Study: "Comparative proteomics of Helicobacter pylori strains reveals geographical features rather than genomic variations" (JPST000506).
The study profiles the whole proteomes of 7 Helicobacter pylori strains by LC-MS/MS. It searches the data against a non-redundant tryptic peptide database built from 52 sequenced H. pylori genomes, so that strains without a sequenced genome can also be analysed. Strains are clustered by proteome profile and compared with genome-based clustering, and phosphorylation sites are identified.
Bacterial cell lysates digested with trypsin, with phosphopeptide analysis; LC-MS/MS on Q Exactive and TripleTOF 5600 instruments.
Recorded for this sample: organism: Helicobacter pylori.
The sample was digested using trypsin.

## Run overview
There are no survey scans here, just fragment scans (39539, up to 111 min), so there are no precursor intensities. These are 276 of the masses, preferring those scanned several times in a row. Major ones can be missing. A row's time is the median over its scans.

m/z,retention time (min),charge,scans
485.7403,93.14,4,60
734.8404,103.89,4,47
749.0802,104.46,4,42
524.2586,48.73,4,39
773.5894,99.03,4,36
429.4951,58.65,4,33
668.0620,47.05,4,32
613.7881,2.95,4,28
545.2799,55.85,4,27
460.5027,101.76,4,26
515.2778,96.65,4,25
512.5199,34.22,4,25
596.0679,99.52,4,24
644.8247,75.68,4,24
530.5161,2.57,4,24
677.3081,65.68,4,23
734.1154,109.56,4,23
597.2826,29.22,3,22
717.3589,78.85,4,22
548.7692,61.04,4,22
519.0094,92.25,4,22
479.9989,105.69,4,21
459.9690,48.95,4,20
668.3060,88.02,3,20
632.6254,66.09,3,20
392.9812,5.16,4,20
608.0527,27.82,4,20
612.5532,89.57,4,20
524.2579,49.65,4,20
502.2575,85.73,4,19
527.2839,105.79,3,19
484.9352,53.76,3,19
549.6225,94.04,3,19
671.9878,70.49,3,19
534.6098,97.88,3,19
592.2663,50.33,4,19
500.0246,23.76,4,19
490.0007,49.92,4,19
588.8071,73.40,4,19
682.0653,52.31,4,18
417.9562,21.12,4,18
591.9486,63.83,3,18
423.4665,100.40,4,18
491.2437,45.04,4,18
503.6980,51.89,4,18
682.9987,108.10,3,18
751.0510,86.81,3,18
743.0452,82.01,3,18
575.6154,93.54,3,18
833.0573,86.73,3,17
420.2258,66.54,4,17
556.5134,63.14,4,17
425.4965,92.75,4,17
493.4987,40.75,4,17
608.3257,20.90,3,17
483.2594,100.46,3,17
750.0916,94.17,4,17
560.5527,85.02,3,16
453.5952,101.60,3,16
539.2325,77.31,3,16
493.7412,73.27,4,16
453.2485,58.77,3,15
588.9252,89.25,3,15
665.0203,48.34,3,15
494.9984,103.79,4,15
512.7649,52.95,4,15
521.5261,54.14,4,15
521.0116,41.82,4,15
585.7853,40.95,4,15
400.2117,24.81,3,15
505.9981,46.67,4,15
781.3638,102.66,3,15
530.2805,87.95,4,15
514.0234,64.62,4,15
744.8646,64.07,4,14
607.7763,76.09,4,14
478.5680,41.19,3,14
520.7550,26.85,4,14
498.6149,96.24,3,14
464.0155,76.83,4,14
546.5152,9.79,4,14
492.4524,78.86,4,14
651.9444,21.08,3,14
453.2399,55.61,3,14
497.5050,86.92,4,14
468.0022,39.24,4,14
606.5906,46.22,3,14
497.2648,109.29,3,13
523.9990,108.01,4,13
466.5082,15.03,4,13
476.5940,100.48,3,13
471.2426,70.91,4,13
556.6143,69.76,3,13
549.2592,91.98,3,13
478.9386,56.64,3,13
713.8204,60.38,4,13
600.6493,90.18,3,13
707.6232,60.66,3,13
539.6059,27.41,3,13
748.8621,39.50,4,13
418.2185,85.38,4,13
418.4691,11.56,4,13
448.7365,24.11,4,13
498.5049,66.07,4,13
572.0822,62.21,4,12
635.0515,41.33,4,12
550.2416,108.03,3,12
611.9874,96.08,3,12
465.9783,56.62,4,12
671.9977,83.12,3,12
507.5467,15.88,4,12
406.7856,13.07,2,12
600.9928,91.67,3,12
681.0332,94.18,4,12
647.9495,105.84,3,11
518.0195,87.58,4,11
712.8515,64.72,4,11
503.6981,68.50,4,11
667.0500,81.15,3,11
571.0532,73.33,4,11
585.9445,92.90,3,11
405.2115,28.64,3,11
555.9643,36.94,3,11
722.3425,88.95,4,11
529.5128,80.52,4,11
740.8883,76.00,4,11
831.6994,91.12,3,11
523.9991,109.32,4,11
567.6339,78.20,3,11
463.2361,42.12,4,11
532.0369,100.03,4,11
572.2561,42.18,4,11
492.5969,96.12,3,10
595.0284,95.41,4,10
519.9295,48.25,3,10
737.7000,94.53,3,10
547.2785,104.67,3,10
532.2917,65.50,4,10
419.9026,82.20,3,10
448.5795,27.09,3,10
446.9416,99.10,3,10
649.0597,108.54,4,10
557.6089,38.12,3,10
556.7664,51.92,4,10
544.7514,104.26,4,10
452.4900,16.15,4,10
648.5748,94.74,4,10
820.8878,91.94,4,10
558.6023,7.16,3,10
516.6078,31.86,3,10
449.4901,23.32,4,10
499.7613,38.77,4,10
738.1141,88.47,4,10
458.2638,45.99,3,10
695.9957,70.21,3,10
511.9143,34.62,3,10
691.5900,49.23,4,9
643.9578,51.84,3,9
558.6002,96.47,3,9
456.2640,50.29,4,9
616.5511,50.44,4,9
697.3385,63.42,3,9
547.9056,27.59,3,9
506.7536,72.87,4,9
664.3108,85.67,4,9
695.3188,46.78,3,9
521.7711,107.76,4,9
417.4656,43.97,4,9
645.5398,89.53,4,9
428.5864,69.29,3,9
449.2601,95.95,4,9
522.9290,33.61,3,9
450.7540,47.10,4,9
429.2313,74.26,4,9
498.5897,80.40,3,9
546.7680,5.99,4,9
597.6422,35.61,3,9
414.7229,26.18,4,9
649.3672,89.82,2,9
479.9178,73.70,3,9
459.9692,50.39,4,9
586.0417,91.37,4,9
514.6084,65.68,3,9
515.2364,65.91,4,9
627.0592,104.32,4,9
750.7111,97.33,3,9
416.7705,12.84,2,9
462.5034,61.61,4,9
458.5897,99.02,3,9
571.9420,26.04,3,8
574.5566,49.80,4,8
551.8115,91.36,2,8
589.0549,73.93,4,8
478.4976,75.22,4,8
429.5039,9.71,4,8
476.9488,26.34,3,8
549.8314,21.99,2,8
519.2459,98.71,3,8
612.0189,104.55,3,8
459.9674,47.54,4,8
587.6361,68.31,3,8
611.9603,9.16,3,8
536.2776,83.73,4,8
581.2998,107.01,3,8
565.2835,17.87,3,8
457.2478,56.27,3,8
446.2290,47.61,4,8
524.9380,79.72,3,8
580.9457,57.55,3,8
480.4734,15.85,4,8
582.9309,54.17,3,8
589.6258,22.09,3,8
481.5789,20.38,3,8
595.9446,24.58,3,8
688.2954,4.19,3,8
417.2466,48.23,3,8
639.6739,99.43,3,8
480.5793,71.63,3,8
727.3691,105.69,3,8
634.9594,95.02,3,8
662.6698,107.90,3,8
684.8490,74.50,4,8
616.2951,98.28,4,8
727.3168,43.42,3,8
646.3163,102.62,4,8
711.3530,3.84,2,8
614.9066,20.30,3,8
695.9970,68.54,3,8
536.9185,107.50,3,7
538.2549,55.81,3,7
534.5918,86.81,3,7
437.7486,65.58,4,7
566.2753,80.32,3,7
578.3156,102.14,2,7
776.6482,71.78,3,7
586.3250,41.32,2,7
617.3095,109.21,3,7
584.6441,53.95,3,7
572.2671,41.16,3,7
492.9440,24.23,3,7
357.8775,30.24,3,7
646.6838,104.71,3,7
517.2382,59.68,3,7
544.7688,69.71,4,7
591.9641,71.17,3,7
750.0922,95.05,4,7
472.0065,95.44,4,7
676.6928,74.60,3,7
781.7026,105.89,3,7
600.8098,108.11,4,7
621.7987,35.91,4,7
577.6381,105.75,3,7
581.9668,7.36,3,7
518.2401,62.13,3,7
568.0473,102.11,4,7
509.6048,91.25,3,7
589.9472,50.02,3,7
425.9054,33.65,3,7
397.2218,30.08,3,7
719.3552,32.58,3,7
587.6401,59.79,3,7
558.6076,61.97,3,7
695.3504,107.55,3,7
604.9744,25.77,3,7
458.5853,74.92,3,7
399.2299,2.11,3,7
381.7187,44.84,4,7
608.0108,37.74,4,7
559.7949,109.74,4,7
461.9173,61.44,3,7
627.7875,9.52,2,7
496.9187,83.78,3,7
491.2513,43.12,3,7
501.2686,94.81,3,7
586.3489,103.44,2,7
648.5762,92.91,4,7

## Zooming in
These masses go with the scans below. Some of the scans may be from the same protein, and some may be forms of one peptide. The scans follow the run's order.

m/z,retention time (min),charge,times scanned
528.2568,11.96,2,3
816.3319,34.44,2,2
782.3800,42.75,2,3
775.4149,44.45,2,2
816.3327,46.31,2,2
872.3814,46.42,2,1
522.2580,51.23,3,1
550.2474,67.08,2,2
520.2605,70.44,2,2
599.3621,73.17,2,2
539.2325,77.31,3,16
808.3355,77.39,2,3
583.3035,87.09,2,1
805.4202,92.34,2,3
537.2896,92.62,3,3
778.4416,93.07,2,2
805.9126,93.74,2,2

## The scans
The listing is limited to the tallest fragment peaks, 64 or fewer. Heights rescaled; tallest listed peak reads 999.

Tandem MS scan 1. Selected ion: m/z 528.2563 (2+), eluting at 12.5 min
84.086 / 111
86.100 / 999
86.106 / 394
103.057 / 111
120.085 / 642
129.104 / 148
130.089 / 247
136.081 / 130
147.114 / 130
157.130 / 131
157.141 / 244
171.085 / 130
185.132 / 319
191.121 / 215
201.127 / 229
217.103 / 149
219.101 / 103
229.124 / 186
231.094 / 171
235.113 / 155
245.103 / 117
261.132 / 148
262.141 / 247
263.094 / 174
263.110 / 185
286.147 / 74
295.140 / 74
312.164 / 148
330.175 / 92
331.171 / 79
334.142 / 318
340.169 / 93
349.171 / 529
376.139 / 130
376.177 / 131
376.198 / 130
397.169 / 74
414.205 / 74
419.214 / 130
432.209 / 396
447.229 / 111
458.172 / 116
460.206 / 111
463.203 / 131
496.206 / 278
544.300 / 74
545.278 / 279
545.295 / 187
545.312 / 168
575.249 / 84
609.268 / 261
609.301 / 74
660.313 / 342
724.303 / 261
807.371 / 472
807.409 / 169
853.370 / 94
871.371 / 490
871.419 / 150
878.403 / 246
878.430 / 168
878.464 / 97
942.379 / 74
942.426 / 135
Putative peptide: IAFDLM(+15.99)SDK
Certainty: firm
Annotation:
y1-H2O 129.104
y1-NH3 130.089
y1 147.114
a2 157.130
b2 185.132
y2 262.141
y3-H2O 331.171
int(AFD) 334.142
y3 349.171
y4-CH4SO 432.209
b4 447.229
y8-NH3^2 463.203
y4 496.206
y5-CH4SO 545.295
y5 609.301
y6-CH4SO 660.313
y6 724.303
y7-H2O 853.370
y7 871.371
y8-CH4SO 878.430
y8 942.426

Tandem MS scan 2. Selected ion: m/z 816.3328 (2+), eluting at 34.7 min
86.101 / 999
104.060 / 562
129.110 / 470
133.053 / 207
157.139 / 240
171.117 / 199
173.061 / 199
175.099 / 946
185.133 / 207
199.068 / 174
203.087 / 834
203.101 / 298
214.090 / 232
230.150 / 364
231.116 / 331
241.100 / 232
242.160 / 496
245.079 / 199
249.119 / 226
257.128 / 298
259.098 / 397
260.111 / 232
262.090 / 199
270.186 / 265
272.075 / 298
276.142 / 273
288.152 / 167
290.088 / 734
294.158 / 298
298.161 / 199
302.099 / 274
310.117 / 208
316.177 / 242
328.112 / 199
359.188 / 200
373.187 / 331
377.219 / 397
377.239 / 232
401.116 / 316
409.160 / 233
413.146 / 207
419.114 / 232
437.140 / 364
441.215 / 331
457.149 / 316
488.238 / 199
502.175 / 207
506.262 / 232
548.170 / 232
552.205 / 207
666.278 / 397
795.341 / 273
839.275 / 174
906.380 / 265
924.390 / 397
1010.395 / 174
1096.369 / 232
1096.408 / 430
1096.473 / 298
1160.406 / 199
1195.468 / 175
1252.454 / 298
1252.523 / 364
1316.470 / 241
Putative peptide: MAIGVGDEEC(+57.02)EFM(+15.99)K
Certainty: good
Annotation:
b2 203.087
y2-CH4SO 230.150
y2 294.158
b3-H2O 298.161
b3 316.177
b4 373.187
y3-CH4SO 377.219
y3 441.215
y4-CH4SO 506.262
y8^2 552.205
y6-CH4SO 795.341
y9-CH4SO 1096.408
y9 1160.406
y11-CH4SO 1252.523
y11 1316.470

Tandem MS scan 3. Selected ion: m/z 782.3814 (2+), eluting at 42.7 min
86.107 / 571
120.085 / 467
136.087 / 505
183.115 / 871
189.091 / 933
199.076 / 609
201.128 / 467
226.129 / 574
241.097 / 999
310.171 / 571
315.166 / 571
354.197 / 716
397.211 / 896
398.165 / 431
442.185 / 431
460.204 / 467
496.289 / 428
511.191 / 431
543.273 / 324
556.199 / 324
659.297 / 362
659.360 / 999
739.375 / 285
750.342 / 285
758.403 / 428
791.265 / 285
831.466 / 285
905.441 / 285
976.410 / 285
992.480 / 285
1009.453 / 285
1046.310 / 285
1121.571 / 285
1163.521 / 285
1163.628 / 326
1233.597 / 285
Putative peptide: ISEANGSFVYVSYK
Certainty: firm
Annotation:
b2-H2O 183.115
b2 201.128
y2 310.171
y3 397.211
y4 496.289
b7 659.297
y5 659.360
y6 758.403
b9 905.441
y8 992.480

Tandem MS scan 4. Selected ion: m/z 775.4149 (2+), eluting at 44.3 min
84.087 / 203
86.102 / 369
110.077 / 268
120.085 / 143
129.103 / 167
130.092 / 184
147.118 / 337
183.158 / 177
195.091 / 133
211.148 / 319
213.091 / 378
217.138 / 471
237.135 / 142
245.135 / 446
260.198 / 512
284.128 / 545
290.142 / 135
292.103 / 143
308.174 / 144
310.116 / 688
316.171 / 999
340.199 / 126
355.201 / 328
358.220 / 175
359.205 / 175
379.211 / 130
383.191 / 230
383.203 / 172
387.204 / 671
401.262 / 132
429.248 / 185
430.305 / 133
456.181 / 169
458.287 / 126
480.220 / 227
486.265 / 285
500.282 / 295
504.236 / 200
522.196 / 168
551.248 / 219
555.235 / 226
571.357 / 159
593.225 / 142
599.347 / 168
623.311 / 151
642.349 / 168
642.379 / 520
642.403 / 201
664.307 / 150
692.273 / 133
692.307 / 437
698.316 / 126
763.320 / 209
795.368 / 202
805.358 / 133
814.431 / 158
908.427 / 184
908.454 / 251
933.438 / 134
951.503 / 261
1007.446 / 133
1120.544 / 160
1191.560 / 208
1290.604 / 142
Putative peptide: LPFAAVHGDPDAVIK
Certainty: firm
Annotation:
y1-H2O 129.103
y1 147.118
b2 211.148
y2 260.198
int(PDA) 284.128
int(AVH) 308.174
int(HGD) 310.116
int(PFA) 316.171
b3-H2O 340.199
b3 358.220
y7^2 379.211
int(PDAV) 383.191
int(PFAA) 387.204
b4 429.248
y4 430.305
int(PFAAV) 486.265
b5 500.282
a6 571.357
b6 599.347
y6 642.379
y8 814.431
b9 908.454
y9 951.503
b11 1120.544
b12 1191.560
b13 1290.604

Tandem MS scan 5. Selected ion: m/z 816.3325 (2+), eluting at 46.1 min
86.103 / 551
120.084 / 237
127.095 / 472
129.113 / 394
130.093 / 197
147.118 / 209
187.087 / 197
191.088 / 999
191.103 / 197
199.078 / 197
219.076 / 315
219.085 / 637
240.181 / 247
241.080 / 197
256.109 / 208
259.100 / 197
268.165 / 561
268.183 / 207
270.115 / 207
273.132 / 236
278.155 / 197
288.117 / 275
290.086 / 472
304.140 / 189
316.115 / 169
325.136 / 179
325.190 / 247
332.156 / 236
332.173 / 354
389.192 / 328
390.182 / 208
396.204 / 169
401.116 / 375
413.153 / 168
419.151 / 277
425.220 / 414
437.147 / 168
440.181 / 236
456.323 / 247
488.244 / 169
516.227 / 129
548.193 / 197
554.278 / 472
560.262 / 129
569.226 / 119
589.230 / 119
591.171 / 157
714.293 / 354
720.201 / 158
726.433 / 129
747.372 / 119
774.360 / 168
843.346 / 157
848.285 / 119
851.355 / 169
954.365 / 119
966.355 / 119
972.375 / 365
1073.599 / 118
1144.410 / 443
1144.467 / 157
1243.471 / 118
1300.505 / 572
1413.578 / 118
Putative peptide: M(+15.99)AIGVGDEEC(+57.02)EFMK
Certainty: firm
Annotation:
y1 147.118
a2 191.088
b2 219.076
b3-CH4SO 268.165
y2 278.155
b4-CH4SO 325.190
b3 332.156
b4 389.192
y3 425.220
int(C(+57.02)EF) 437.147
b5 488.244
y4 554.278
y5 714.293
y6 843.346
y7-H2O 954.365
y7 972.375
y9 1144.410
y10 1243.471
y11 1300.505
y12 1413.578

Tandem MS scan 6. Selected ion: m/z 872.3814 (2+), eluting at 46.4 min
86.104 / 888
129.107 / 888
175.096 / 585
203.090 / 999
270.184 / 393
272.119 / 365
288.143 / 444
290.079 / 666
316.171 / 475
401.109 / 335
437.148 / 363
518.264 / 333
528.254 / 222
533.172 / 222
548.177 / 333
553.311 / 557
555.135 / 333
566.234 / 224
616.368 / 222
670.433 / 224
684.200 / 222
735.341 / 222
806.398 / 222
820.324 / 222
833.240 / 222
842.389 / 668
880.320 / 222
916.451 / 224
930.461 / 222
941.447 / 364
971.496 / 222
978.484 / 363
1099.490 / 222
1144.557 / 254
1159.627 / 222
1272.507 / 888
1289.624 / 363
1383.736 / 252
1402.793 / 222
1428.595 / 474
Compared with scan 2, this peptide measures about 112.10 Da heavier. Recurring here: that scan's b2 and b3. Moved by the same mass: scan 2's y3 to 553.311 (y4 here), y9 to 1272.507 (y10 here), y11 to 1428.595 (y12 here).
Putative peptide: MAIGVGDEEC(+57.02)EFMKK
Certainty: good
Annotation:
a2 175.096
b2 203.090
int(IGV) 270.184
int(VGD) 272.119
b3 316.171
int(C(+57.02)EF) 437.148
y4 553.311
y6 842.389
y10 1272.507
y12 1428.595

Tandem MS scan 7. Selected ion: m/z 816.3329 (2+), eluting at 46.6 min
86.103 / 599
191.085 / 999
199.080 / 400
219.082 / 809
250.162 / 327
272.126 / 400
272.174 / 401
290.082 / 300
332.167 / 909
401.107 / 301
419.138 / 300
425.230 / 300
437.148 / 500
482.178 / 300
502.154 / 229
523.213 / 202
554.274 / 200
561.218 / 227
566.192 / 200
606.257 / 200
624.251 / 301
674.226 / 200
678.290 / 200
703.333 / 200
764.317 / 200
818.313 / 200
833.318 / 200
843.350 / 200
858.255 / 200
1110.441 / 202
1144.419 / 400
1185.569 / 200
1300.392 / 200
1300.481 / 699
The same precursor as scan 5. Recurring here: that scan's b2, y3, y4, y6 and y9.
Putative peptide: M(+15.99)AIGVGDEEC(+57.02)EFMK
Certainty: good
Annotation:
a2 191.085
b2 219.082
int(VGD) 272.126
b3 332.167
int(C(+57.02)EF-H2O) 419.138
y3 425.230
int(C(+57.02)EF) 437.148
y4 554.274
int(EC(+57.02)EF) 566.192
y6 843.350
y9 1144.419

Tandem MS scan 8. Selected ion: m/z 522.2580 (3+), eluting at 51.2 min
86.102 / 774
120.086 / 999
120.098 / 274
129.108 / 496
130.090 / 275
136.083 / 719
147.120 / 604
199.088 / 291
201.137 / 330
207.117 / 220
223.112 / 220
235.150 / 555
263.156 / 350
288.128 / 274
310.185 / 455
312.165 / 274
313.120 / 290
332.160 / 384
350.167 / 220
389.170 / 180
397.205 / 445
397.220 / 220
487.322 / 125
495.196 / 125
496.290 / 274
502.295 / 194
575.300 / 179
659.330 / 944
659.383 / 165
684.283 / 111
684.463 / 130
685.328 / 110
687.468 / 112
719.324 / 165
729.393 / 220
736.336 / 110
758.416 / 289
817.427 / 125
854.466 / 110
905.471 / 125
Putative peptide: ISEAN(+0.98)GSFVYVSYK
Certainty: tentative
Next best: ISEANGSFVYVSYK picked at isotope +1 (tentative)
Deamidation and a 13C precursor both add about 1 Da.
Annotation (first sequence):
y1-NH3 130.090
y2 310.185
b3-H2O 312.165
int(YVS-H2O) 332.160
int(YVS) 350.167
y3 397.205
y4 496.290
y5 659.330
y6 758.416
y7 905.471

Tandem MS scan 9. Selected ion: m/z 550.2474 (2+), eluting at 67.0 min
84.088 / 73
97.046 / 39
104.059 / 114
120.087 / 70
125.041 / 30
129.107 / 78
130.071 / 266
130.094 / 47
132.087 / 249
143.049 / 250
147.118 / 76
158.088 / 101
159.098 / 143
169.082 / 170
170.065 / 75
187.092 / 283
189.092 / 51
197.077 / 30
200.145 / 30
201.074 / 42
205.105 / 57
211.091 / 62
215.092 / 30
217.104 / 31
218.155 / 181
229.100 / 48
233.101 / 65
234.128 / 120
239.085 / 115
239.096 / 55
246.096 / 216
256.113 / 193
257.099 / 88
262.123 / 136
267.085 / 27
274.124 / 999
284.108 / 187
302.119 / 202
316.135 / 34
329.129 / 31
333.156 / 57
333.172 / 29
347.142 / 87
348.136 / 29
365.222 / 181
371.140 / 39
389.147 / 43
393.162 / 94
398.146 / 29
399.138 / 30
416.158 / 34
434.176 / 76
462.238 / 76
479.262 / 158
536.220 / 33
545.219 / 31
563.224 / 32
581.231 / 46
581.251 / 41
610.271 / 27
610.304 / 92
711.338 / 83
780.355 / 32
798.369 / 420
Putative peptide: DWSTMNFAK
Certainty: firm
Annotation:
y1 147.118
int(ST) 189.092
y2-H2O 200.145
int(TM-CO) 205.105
y2 218.155
int(TM) 233.101
int(NF-CO) 234.128
int(MN) 246.096
int(NF) 262.123
a2 274.124
b2-H2O 284.108
b2 302.119
int(TMN-H2O) 329.129
int(NFA) 333.156
int(TMN) 347.142
y3 365.222
b3-H2O 371.140
b3 389.147
int(MNF) 393.162
int(STMN) 434.176
y4-NH3 462.238
y4 479.262
y5 610.304
y6 711.338
y7-H2O 780.355
y7 798.369

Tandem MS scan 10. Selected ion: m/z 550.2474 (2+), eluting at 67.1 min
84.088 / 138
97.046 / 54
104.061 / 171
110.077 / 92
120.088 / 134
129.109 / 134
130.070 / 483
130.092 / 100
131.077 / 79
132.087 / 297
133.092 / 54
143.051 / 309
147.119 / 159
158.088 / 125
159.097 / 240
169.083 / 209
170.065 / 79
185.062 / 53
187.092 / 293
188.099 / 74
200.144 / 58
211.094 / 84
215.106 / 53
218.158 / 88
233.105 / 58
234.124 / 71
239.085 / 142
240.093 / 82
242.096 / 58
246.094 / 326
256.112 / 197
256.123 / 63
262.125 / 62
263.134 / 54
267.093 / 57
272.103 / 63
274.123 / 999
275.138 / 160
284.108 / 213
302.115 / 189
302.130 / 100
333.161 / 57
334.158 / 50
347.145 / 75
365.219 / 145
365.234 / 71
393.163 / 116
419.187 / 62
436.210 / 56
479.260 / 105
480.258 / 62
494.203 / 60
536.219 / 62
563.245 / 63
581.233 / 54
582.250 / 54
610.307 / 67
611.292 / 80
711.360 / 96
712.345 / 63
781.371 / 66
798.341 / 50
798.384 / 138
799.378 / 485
The same precursor as scan 9 and at about the same time. The peaks in common include scan 9's b2, y3, y4, y5 and y7.
Putative peptide: DWSTMNFAK
Certainty: firm
Annotation:
y2-H2O 200.144
a2 274.123
b2-H2O 284.108
b2 302.115
int(NFA) 333.161
int(TMN) 347.145
y3 365.219
int(MNF) 393.163
y4 479.260
y4 iso1 480.258
int(TMNF) 494.203
y5 610.307
y6 711.360
y7-NH3 781.371
y7 798.384

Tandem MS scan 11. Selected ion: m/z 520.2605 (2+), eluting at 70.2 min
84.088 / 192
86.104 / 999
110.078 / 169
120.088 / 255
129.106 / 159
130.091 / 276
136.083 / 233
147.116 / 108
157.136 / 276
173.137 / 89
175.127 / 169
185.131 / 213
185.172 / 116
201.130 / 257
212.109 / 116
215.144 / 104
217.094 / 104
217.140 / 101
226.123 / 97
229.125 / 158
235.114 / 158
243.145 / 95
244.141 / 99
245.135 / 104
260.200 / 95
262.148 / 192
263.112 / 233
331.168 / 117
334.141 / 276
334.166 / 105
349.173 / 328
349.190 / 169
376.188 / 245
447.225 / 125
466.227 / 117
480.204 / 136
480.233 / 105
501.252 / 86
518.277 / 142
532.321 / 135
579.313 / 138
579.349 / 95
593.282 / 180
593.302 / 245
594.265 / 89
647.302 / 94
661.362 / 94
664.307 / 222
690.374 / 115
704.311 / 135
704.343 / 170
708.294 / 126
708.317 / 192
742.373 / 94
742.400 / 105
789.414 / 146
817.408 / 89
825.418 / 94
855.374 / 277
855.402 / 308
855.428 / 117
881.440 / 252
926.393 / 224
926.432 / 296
Against scan 1, the neutral mass is about 15.99 Da lighter. The peaks in common include that scan's b2, b4, y1, y2 and y3. Shifted by that mass: that scan's y4 to 480.204, y5 to 593.302, y6 to 708.317, y8 to 926.432.
Putative peptide: IAFDLMSDK
Certainty: firm
Annotation:
y1-H2O 129.106
y1-NH3 130.091
y1 147.116
a2 157.136
b2 185.131
y2 262.148
y3-H2O 331.168
int(AFD) 334.141
y3 349.173
int(FDL) 376.188
b4 447.225
y4 480.204
y5 593.302
y6 708.317
y7 855.402
y8 926.432

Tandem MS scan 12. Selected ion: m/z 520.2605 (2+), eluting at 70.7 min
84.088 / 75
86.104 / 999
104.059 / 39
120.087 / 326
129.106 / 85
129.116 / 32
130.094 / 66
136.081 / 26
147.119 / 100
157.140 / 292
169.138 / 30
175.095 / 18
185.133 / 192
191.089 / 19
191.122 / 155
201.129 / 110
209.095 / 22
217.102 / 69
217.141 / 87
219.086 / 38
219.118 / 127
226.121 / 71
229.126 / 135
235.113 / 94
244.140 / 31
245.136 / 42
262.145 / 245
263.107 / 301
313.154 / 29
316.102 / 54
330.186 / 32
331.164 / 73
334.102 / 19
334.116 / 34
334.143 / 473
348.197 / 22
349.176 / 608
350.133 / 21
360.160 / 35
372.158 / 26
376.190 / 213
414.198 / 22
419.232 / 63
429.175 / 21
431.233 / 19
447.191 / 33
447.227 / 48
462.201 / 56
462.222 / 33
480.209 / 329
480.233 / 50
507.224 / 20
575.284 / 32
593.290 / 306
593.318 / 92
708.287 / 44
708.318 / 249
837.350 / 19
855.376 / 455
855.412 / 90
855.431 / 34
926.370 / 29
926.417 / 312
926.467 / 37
Same precursor as scan 11. Shared peaks include scan 11's b2, b4, y2, y3, y4, y5, y6 and y8.
Putative peptide: IAFDLMSDK
Certainty: firm
Annotation:
a2 157.140
b2 185.133
y2 262.145
y3-H2O 331.164
int(MSD) 334.102
int(AFD) 334.143
y3 349.176
int(DLM) 360.160
int(FDL) 376.190
a4 419.232
int(DLMS) 447.191
b4 447.227
y4-H2O 462.201
y4 480.209
int(FDLM) 507.224
y5-H2O 575.284
y5 593.290
y6 708.318
y7-H2O 837.350
y7 855.376
y8 926.417

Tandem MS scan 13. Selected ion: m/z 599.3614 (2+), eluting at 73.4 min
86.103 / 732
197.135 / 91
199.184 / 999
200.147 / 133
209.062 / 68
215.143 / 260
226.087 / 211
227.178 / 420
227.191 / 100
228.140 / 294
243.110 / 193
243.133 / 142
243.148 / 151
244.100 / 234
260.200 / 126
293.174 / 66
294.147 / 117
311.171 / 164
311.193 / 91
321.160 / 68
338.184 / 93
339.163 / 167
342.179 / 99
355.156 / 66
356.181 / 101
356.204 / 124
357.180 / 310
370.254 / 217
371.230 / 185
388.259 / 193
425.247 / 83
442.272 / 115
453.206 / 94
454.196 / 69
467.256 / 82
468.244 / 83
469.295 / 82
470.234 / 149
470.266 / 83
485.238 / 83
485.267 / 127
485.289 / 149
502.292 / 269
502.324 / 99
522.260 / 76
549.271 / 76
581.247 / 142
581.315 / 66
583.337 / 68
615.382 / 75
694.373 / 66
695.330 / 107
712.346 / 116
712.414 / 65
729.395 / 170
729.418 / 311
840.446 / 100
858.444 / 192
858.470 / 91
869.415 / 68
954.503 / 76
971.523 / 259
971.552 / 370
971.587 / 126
Putative peptide: LILENINQLK
Certainty: firm
Annotation:
a2 199.184
b2 227.178
y2 260.200
int(LEN-H2O) 339.163
int(NIN) 342.179
int(LEN) 357.180
y3-NH3 371.230
y3 388.259
b4 469.295
int(NINQ) 470.234
int(ILEN) 470.266
y4-NH3 485.267
y4 502.292
b5 583.337
y5 615.382
y6-NH3 712.414
y6 729.418
y7-H2O 840.446
y7 858.470
y8-NH3 954.503
y8 971.552

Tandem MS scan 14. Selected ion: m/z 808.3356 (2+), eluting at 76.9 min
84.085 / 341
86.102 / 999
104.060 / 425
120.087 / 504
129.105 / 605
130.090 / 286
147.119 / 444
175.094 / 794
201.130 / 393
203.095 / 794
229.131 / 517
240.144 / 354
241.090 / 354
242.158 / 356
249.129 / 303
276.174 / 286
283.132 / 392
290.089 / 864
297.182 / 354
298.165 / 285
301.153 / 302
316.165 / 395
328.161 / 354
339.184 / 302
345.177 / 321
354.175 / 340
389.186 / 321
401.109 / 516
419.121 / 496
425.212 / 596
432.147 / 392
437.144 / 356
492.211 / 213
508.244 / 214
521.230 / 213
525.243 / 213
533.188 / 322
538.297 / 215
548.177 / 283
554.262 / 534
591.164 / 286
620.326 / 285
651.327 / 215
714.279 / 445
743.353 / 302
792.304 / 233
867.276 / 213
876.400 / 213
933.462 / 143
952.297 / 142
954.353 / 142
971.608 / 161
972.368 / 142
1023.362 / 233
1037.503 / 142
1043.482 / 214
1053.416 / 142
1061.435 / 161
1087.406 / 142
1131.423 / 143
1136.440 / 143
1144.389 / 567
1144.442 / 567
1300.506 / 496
Compared with scan 5, the neutral mass is about 15.99 Da lighter. The peaks in common include that scan's y3, y5, y7 and y11. Moved by the same mass: scan 5's b3 to 316.165.
Putative peptide: MAIGVGDEEC(+57.02)EFMK
Certainty: firm
Annotation:
y1-NH3 130.090
a2 175.094
b3-H2O 298.165
b3 316.165
int(EEC(+57.02)-H2O) 401.109
int(EEC(+57.02)) 419.121
y3 425.212
int(C(+57.02)EF) 437.144
y4 554.262
y5 714.279
y7-H2O 954.353
y7 972.368
y8 1087.406
y9 1144.442
y11 1300.506

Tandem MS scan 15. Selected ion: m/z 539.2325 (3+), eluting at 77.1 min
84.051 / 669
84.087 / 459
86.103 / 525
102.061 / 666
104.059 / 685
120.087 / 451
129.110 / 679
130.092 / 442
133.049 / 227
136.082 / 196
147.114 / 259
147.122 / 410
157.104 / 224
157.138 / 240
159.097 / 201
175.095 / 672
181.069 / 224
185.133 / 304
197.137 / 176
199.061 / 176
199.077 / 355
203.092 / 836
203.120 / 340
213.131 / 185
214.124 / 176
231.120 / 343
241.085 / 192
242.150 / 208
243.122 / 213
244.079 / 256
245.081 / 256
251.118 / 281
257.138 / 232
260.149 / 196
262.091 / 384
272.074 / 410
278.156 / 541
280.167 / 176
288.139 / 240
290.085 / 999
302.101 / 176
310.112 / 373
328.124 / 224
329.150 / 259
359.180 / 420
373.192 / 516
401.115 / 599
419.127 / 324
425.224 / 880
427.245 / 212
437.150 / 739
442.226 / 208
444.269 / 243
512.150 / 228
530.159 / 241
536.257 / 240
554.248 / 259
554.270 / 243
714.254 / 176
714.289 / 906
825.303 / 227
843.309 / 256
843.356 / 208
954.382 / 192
Relative to scan 5, this peptide measures about 15.97 Da lighter. Recurring here: scan 5's y1, y2, y3, y4, y5 and y6.
Putative peptide: MAIGVGDEEC(+57.02)EFMK
Certainty: firm
Annotation:
y1-NH3 130.092
y1 147.114
a2 175.095
b2 203.092
int(GVG) 214.124
int(AIG) 242.150
y2-H2O 260.149
y2 278.156
int(GDE) 302.101
int(GVGD) 329.150
b4 373.192
int(EEC(+57.02)-H2O) 401.115
int(EEC(+57.02)) 419.127
y3 425.224
int(C(+57.02)EF) 437.150
y4-H2O 536.257
y4 554.270
y5 714.289
y6 843.356
y7-H2O 954.382

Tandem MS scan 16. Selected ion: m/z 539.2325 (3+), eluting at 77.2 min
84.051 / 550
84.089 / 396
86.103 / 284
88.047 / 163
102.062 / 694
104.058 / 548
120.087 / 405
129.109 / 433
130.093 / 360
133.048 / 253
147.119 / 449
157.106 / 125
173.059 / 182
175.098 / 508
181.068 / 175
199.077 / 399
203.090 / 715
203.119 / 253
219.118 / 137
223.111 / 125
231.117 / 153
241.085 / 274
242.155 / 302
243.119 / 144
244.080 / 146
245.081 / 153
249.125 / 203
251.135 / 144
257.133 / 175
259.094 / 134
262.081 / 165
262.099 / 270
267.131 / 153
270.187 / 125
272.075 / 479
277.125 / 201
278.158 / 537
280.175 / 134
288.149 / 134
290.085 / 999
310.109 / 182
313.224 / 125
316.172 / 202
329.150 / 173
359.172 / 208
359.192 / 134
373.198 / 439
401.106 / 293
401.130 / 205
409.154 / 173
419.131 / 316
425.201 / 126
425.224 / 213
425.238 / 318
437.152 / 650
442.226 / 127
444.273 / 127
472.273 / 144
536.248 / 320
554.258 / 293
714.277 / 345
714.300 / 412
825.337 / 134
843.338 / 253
The same precursor as scan 15 and at about the same time. Recurring here: scan 15's b2, b4, y1, y2, y3, y4, y5 and y6.
Putative peptide: MAIGVGDEEC(+57.02)EFMK
Certainty: firm
Annotation:
y1 147.119
a2 175.098
b2 203.090
int(AIG) 242.155
int(IGV) 270.187
y2 278.158
b3 316.172
int(GVGD) 329.150
b4 373.198
int(EEC(+57.02)) 419.131
y3 425.224
int(C(+57.02)EF) 437.152
a5 444.273
b5 472.273
y4-H2O 536.248
y4 554.258
y5 714.300
y6-H2O 825.337
y6 843.338

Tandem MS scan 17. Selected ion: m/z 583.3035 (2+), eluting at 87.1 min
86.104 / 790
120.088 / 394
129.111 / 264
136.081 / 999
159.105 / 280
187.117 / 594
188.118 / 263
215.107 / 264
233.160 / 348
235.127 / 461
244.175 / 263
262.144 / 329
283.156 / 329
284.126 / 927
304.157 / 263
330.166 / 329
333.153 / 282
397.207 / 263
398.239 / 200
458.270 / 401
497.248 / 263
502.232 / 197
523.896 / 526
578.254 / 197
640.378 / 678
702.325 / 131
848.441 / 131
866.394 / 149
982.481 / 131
Putative peptide: not identified

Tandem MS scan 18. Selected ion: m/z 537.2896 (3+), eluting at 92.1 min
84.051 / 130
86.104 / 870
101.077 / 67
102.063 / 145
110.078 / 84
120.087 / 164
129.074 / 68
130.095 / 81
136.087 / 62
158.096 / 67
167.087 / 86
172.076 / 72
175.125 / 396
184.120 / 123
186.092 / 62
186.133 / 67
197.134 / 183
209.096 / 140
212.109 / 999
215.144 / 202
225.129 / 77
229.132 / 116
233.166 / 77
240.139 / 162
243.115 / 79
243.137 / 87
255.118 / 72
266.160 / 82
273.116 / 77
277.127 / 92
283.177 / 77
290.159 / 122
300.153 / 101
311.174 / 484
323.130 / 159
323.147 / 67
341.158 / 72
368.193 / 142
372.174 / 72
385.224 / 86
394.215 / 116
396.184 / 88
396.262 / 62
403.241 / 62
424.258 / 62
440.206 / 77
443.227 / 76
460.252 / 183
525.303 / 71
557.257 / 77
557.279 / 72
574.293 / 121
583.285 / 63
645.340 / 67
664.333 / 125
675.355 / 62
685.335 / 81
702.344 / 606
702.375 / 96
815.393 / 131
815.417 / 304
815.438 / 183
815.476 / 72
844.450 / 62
Putative peptide: ELEPNVILGANGIDR
Certainty: firm
Annotation:
y1-NH3 158.096
y1 175.125
a2 215.144
b2-H2O 225.129
b2 243.137
y2-NH3 273.116
y2 290.159
int(PNV) 311.174
b3 372.174
y3-H2O 385.224
y3 403.241
int(PNVI) 424.258
y4-NH3 443.227
y4 460.252
y5-NH3 557.279
y5 574.293
b5 583.285
y6 645.340
b6-H2O 664.333
y13-H2O^2 675.355
y7-NH3 685.335
y7 702.344
y8 815.438

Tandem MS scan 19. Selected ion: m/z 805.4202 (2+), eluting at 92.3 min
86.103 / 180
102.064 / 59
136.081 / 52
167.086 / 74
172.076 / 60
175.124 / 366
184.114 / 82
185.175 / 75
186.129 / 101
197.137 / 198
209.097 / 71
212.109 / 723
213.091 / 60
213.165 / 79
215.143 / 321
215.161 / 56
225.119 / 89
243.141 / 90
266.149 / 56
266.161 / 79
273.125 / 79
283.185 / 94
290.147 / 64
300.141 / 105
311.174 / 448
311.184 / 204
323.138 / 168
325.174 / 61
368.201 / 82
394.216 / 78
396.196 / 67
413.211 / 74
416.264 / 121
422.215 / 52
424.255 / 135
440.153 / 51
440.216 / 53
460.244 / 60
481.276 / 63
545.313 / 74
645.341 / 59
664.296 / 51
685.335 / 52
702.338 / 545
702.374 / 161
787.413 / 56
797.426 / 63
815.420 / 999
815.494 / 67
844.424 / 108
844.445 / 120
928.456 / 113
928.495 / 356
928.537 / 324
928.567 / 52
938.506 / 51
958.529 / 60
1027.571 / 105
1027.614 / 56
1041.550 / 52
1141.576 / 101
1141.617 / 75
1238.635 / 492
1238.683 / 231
Same neutral mass as scan 18, at another charge and at about the same time. The peaks in common include that scan's b2, y1, y4, y6, y7 and y8.
Putative peptide: ELEPNVILGANGIDR
Certainty: firm
Annotation:
y1 175.124
a2 215.143
b2-H2O 225.119
b2 243.141
y2-NH3 273.125
y2 290.147
int(PNV) 311.174
int(PNVI) 424.255
int(EPNV) 440.216
y4 460.244
y6 645.341
y7-NH3 685.335
y7 702.338
y8-H2O 797.426
y8 815.420
y9 928.537
y10 1027.571
y11 1141.617
y12 1238.683

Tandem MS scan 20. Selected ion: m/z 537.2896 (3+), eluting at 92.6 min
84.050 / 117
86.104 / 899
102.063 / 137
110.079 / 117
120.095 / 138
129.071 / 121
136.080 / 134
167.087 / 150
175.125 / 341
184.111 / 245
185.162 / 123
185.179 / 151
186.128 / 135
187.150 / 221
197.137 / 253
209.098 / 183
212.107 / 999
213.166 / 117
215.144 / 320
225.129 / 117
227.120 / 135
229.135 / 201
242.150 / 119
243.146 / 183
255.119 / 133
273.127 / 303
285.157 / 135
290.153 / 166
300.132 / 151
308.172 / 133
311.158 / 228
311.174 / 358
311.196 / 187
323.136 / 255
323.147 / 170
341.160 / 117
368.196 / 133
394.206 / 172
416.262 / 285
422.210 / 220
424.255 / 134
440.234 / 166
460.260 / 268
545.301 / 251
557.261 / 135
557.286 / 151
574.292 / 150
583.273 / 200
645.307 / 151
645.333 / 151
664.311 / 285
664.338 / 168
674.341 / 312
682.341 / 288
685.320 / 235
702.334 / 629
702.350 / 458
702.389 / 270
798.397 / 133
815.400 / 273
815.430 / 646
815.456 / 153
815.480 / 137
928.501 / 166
The same precursor as scan 18. Recurring here: that scan's b5, y1, y2, y4, y5, y6, y7 and y8.
Putative peptide: ELEPNVILGANGIDR
Certainty: firm
Annotation:
y1 175.125
a2 215.144
b2-H2O 225.129
int(LGA) 242.150
y2-NH3 273.127
int(NGI) 285.157
y2 290.153
int(GANG) 300.132
int(PNV) 311.174
int(PNVI) 424.255
y4 460.260
y5-NH3 557.261
y5 574.292
b5 583.273
y6 645.333
b6-H2O 664.338
b6 682.341
y7-NH3 685.320
y7 702.350
y8-NH3 798.397
y8 815.430
y9 928.501

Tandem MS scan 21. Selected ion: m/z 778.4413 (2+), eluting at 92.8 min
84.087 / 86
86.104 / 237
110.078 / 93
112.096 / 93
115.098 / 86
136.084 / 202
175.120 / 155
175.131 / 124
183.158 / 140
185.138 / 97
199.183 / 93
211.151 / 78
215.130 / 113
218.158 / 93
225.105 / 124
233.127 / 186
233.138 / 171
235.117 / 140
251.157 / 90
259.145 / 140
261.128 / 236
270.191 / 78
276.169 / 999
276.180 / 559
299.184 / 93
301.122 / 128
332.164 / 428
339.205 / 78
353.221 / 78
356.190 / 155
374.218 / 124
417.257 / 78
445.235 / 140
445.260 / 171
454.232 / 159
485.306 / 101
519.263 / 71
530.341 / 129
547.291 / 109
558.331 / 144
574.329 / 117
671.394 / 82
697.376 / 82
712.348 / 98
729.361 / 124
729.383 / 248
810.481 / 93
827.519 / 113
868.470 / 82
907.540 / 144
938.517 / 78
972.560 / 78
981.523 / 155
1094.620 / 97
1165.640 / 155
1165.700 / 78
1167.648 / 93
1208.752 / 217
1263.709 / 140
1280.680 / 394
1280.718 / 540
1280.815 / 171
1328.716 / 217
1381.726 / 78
Putative peptide: LPYALLRPLQDTR
Certainty: firm
Annotation:
y1 175.120
b2 211.151
int(PY-CO) 233.127
y2-NH3 259.145
int(PY) 261.128
int(LR) 270.191
y2 276.169
int(PYA) 332.164
int(PLQ) 339.205
b3-H2O 356.190
b3 374.218
a4 417.257
b4 445.235
int(PLQD) 454.232
y4 519.263
a5 530.341
b5 558.331
b6 671.394
y6-NH3 712.348
y6 729.383
b7-NH3 810.481
b7 827.519
y7-NH3 868.470
b8-NH3 907.540
y8-NH3 981.523
y9-NH3 1094.620
y10-NH3 1165.640
b10 1165.700
b11-NH3 1263.709
b11 1280.718
y11-NH3 1328.716
Looks chimeric with: IANDVAIAVDQLGTR (2+), giving y5 574.329, y9 972.560, b13 1280.680, b14 1381.726

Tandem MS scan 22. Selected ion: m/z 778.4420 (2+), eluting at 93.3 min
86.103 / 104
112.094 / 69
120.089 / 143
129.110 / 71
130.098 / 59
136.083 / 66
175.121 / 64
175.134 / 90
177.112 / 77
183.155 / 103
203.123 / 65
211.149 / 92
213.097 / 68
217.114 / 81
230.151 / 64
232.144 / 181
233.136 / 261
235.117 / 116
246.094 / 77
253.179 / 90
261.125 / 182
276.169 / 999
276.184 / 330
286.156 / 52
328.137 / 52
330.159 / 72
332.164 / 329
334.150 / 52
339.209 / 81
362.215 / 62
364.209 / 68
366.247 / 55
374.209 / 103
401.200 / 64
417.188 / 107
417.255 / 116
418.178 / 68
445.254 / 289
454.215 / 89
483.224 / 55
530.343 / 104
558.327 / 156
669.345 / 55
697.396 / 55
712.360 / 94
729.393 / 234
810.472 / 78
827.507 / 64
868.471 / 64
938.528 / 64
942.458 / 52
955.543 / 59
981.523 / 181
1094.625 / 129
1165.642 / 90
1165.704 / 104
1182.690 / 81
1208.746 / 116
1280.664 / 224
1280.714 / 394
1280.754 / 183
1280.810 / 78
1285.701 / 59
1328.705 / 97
The same precursor as scan 21. The peaks in common include that scan's b2, b3, b5, b7, b10, y1, y2 and y6.
Putative peptide: LPYALLRPLQDTR
Certainty: firm
Annotation:
y1 175.121
a2 183.155
b2 211.149
int(PY) 261.125
y2 276.169
int(PYA) 332.164
int(PLQ) 339.209
b3 374.209
a4 417.255
b4 445.254
a5 530.343
b5 558.327
y6-NH3 712.360
y6 729.393
b7-NH3 810.472
b7 827.507
y7-NH3 868.471
y8-NH3 981.523
y9-NH3 1094.625
y10-NH3 1165.642
b10 1165.704
y10 1182.690
b11 1280.754
y11-NH3 1328.705

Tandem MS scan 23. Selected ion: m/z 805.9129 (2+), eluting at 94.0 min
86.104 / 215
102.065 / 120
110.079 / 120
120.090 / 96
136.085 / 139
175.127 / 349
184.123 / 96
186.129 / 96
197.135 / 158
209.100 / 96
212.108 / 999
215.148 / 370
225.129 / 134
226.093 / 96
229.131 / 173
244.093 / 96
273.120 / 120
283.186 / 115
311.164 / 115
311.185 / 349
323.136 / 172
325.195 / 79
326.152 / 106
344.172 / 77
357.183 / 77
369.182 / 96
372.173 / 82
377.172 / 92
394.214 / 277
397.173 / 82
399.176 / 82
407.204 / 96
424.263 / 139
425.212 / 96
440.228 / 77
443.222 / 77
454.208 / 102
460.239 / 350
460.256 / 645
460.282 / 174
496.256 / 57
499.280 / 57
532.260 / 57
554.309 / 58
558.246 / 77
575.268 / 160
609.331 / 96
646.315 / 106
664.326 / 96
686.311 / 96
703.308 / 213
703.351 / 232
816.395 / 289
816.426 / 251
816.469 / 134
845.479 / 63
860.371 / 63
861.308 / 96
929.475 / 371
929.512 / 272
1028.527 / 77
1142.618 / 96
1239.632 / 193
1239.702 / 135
Compared with scan 18, this peptide measures about 0.96 Da heavier. Recurring here: scan 18's b3 and y4. Moved by the same mass: that scan's y5 to 575.268, y6 to 646.315.
Putative peptide: ELEPNVILGAN(+0.98)GIDR
Certainty: firm
Annotation:
a2 215.148
b2-H2O 225.129
int(GAN(+0.98)) 244.093
y2-NH3 273.120
a3 344.172
int(LGAN(+0.98)) 357.183
b3 372.173
int(PNVI) 424.263
y4-NH3 443.222
y4 460.256
y5-NH3 558.246
y5 575.268
y6 646.315
b6-H2O 664.326
y7-NH3 686.311
y7 703.351
y8 816.426
y9 929.512
y11 1142.618
y12 1239.702

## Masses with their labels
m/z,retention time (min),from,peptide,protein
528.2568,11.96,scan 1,IAFDLM(+15.99)SDK,mqo
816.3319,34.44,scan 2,MAIGVGDEEC(+57.02)EFM(+15.99)K,mqo
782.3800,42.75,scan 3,ISEANGSFVYVSYK,NADH-ubiquinone oxidoreductase subunit F (A0AB37UZB6)
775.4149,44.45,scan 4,LPFAAVHGDPDAVIK,mqo
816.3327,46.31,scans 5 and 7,M(+15.99)AIGVGDEEC(+57.02)EFMK,mqo
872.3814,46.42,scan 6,MAIGVGDEEC(+57.02)EFMKK,mqo
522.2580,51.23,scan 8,ISEAN(+0.98)GSFVYVSYK (uncertain),NADH-ubiquinone oxidoreductase subunit F (A0AB37UZB6)
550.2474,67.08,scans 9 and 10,DWSTMNFAK,mqo
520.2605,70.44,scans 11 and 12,IAFDLMSDK,mqo
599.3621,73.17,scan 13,LILENINQLK,NADH-ubiquinone oxidoreductase subunit F (A0AB37UZB6)
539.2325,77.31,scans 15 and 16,MAIGVGDEEC(+57.02)EFMK,mqo
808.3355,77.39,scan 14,MAIGVGDEEC(+57.02)EFMK,mqo
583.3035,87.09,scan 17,not assigned,-
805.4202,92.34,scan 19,ELEPNVILGANGIDR,mqo
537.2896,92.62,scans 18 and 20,ELEPNVILGANGIDR,mqo
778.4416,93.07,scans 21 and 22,LPYALLRPLQDTR,NADH-ubiquinone oxidoreductase subunit F (A0AB37UZB6)
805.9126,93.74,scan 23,ELEPNVILGAN(+0.98)GIDR,mqo

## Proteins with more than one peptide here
- Scans 1, 2, 4, 5, 6, 7, 9, 10, 11, 12, 14, 15, 16, 18, 19, 20 and 23: 6 peptides of Malate:quinone oxidoreductase (mqo, O24913). These scans cover residues 99-113, 135-149, 161-169, 267-281 and 322-330 of its 450 residues.
- Scans 3, 8, 13, 21 and 22: 3 peptides of NADH-ubiquinone oxidoreductase subunit F (EC547_04395, A0AB37UZB6). These scans cover residues 71-93 and 244-257 of its 328 residues.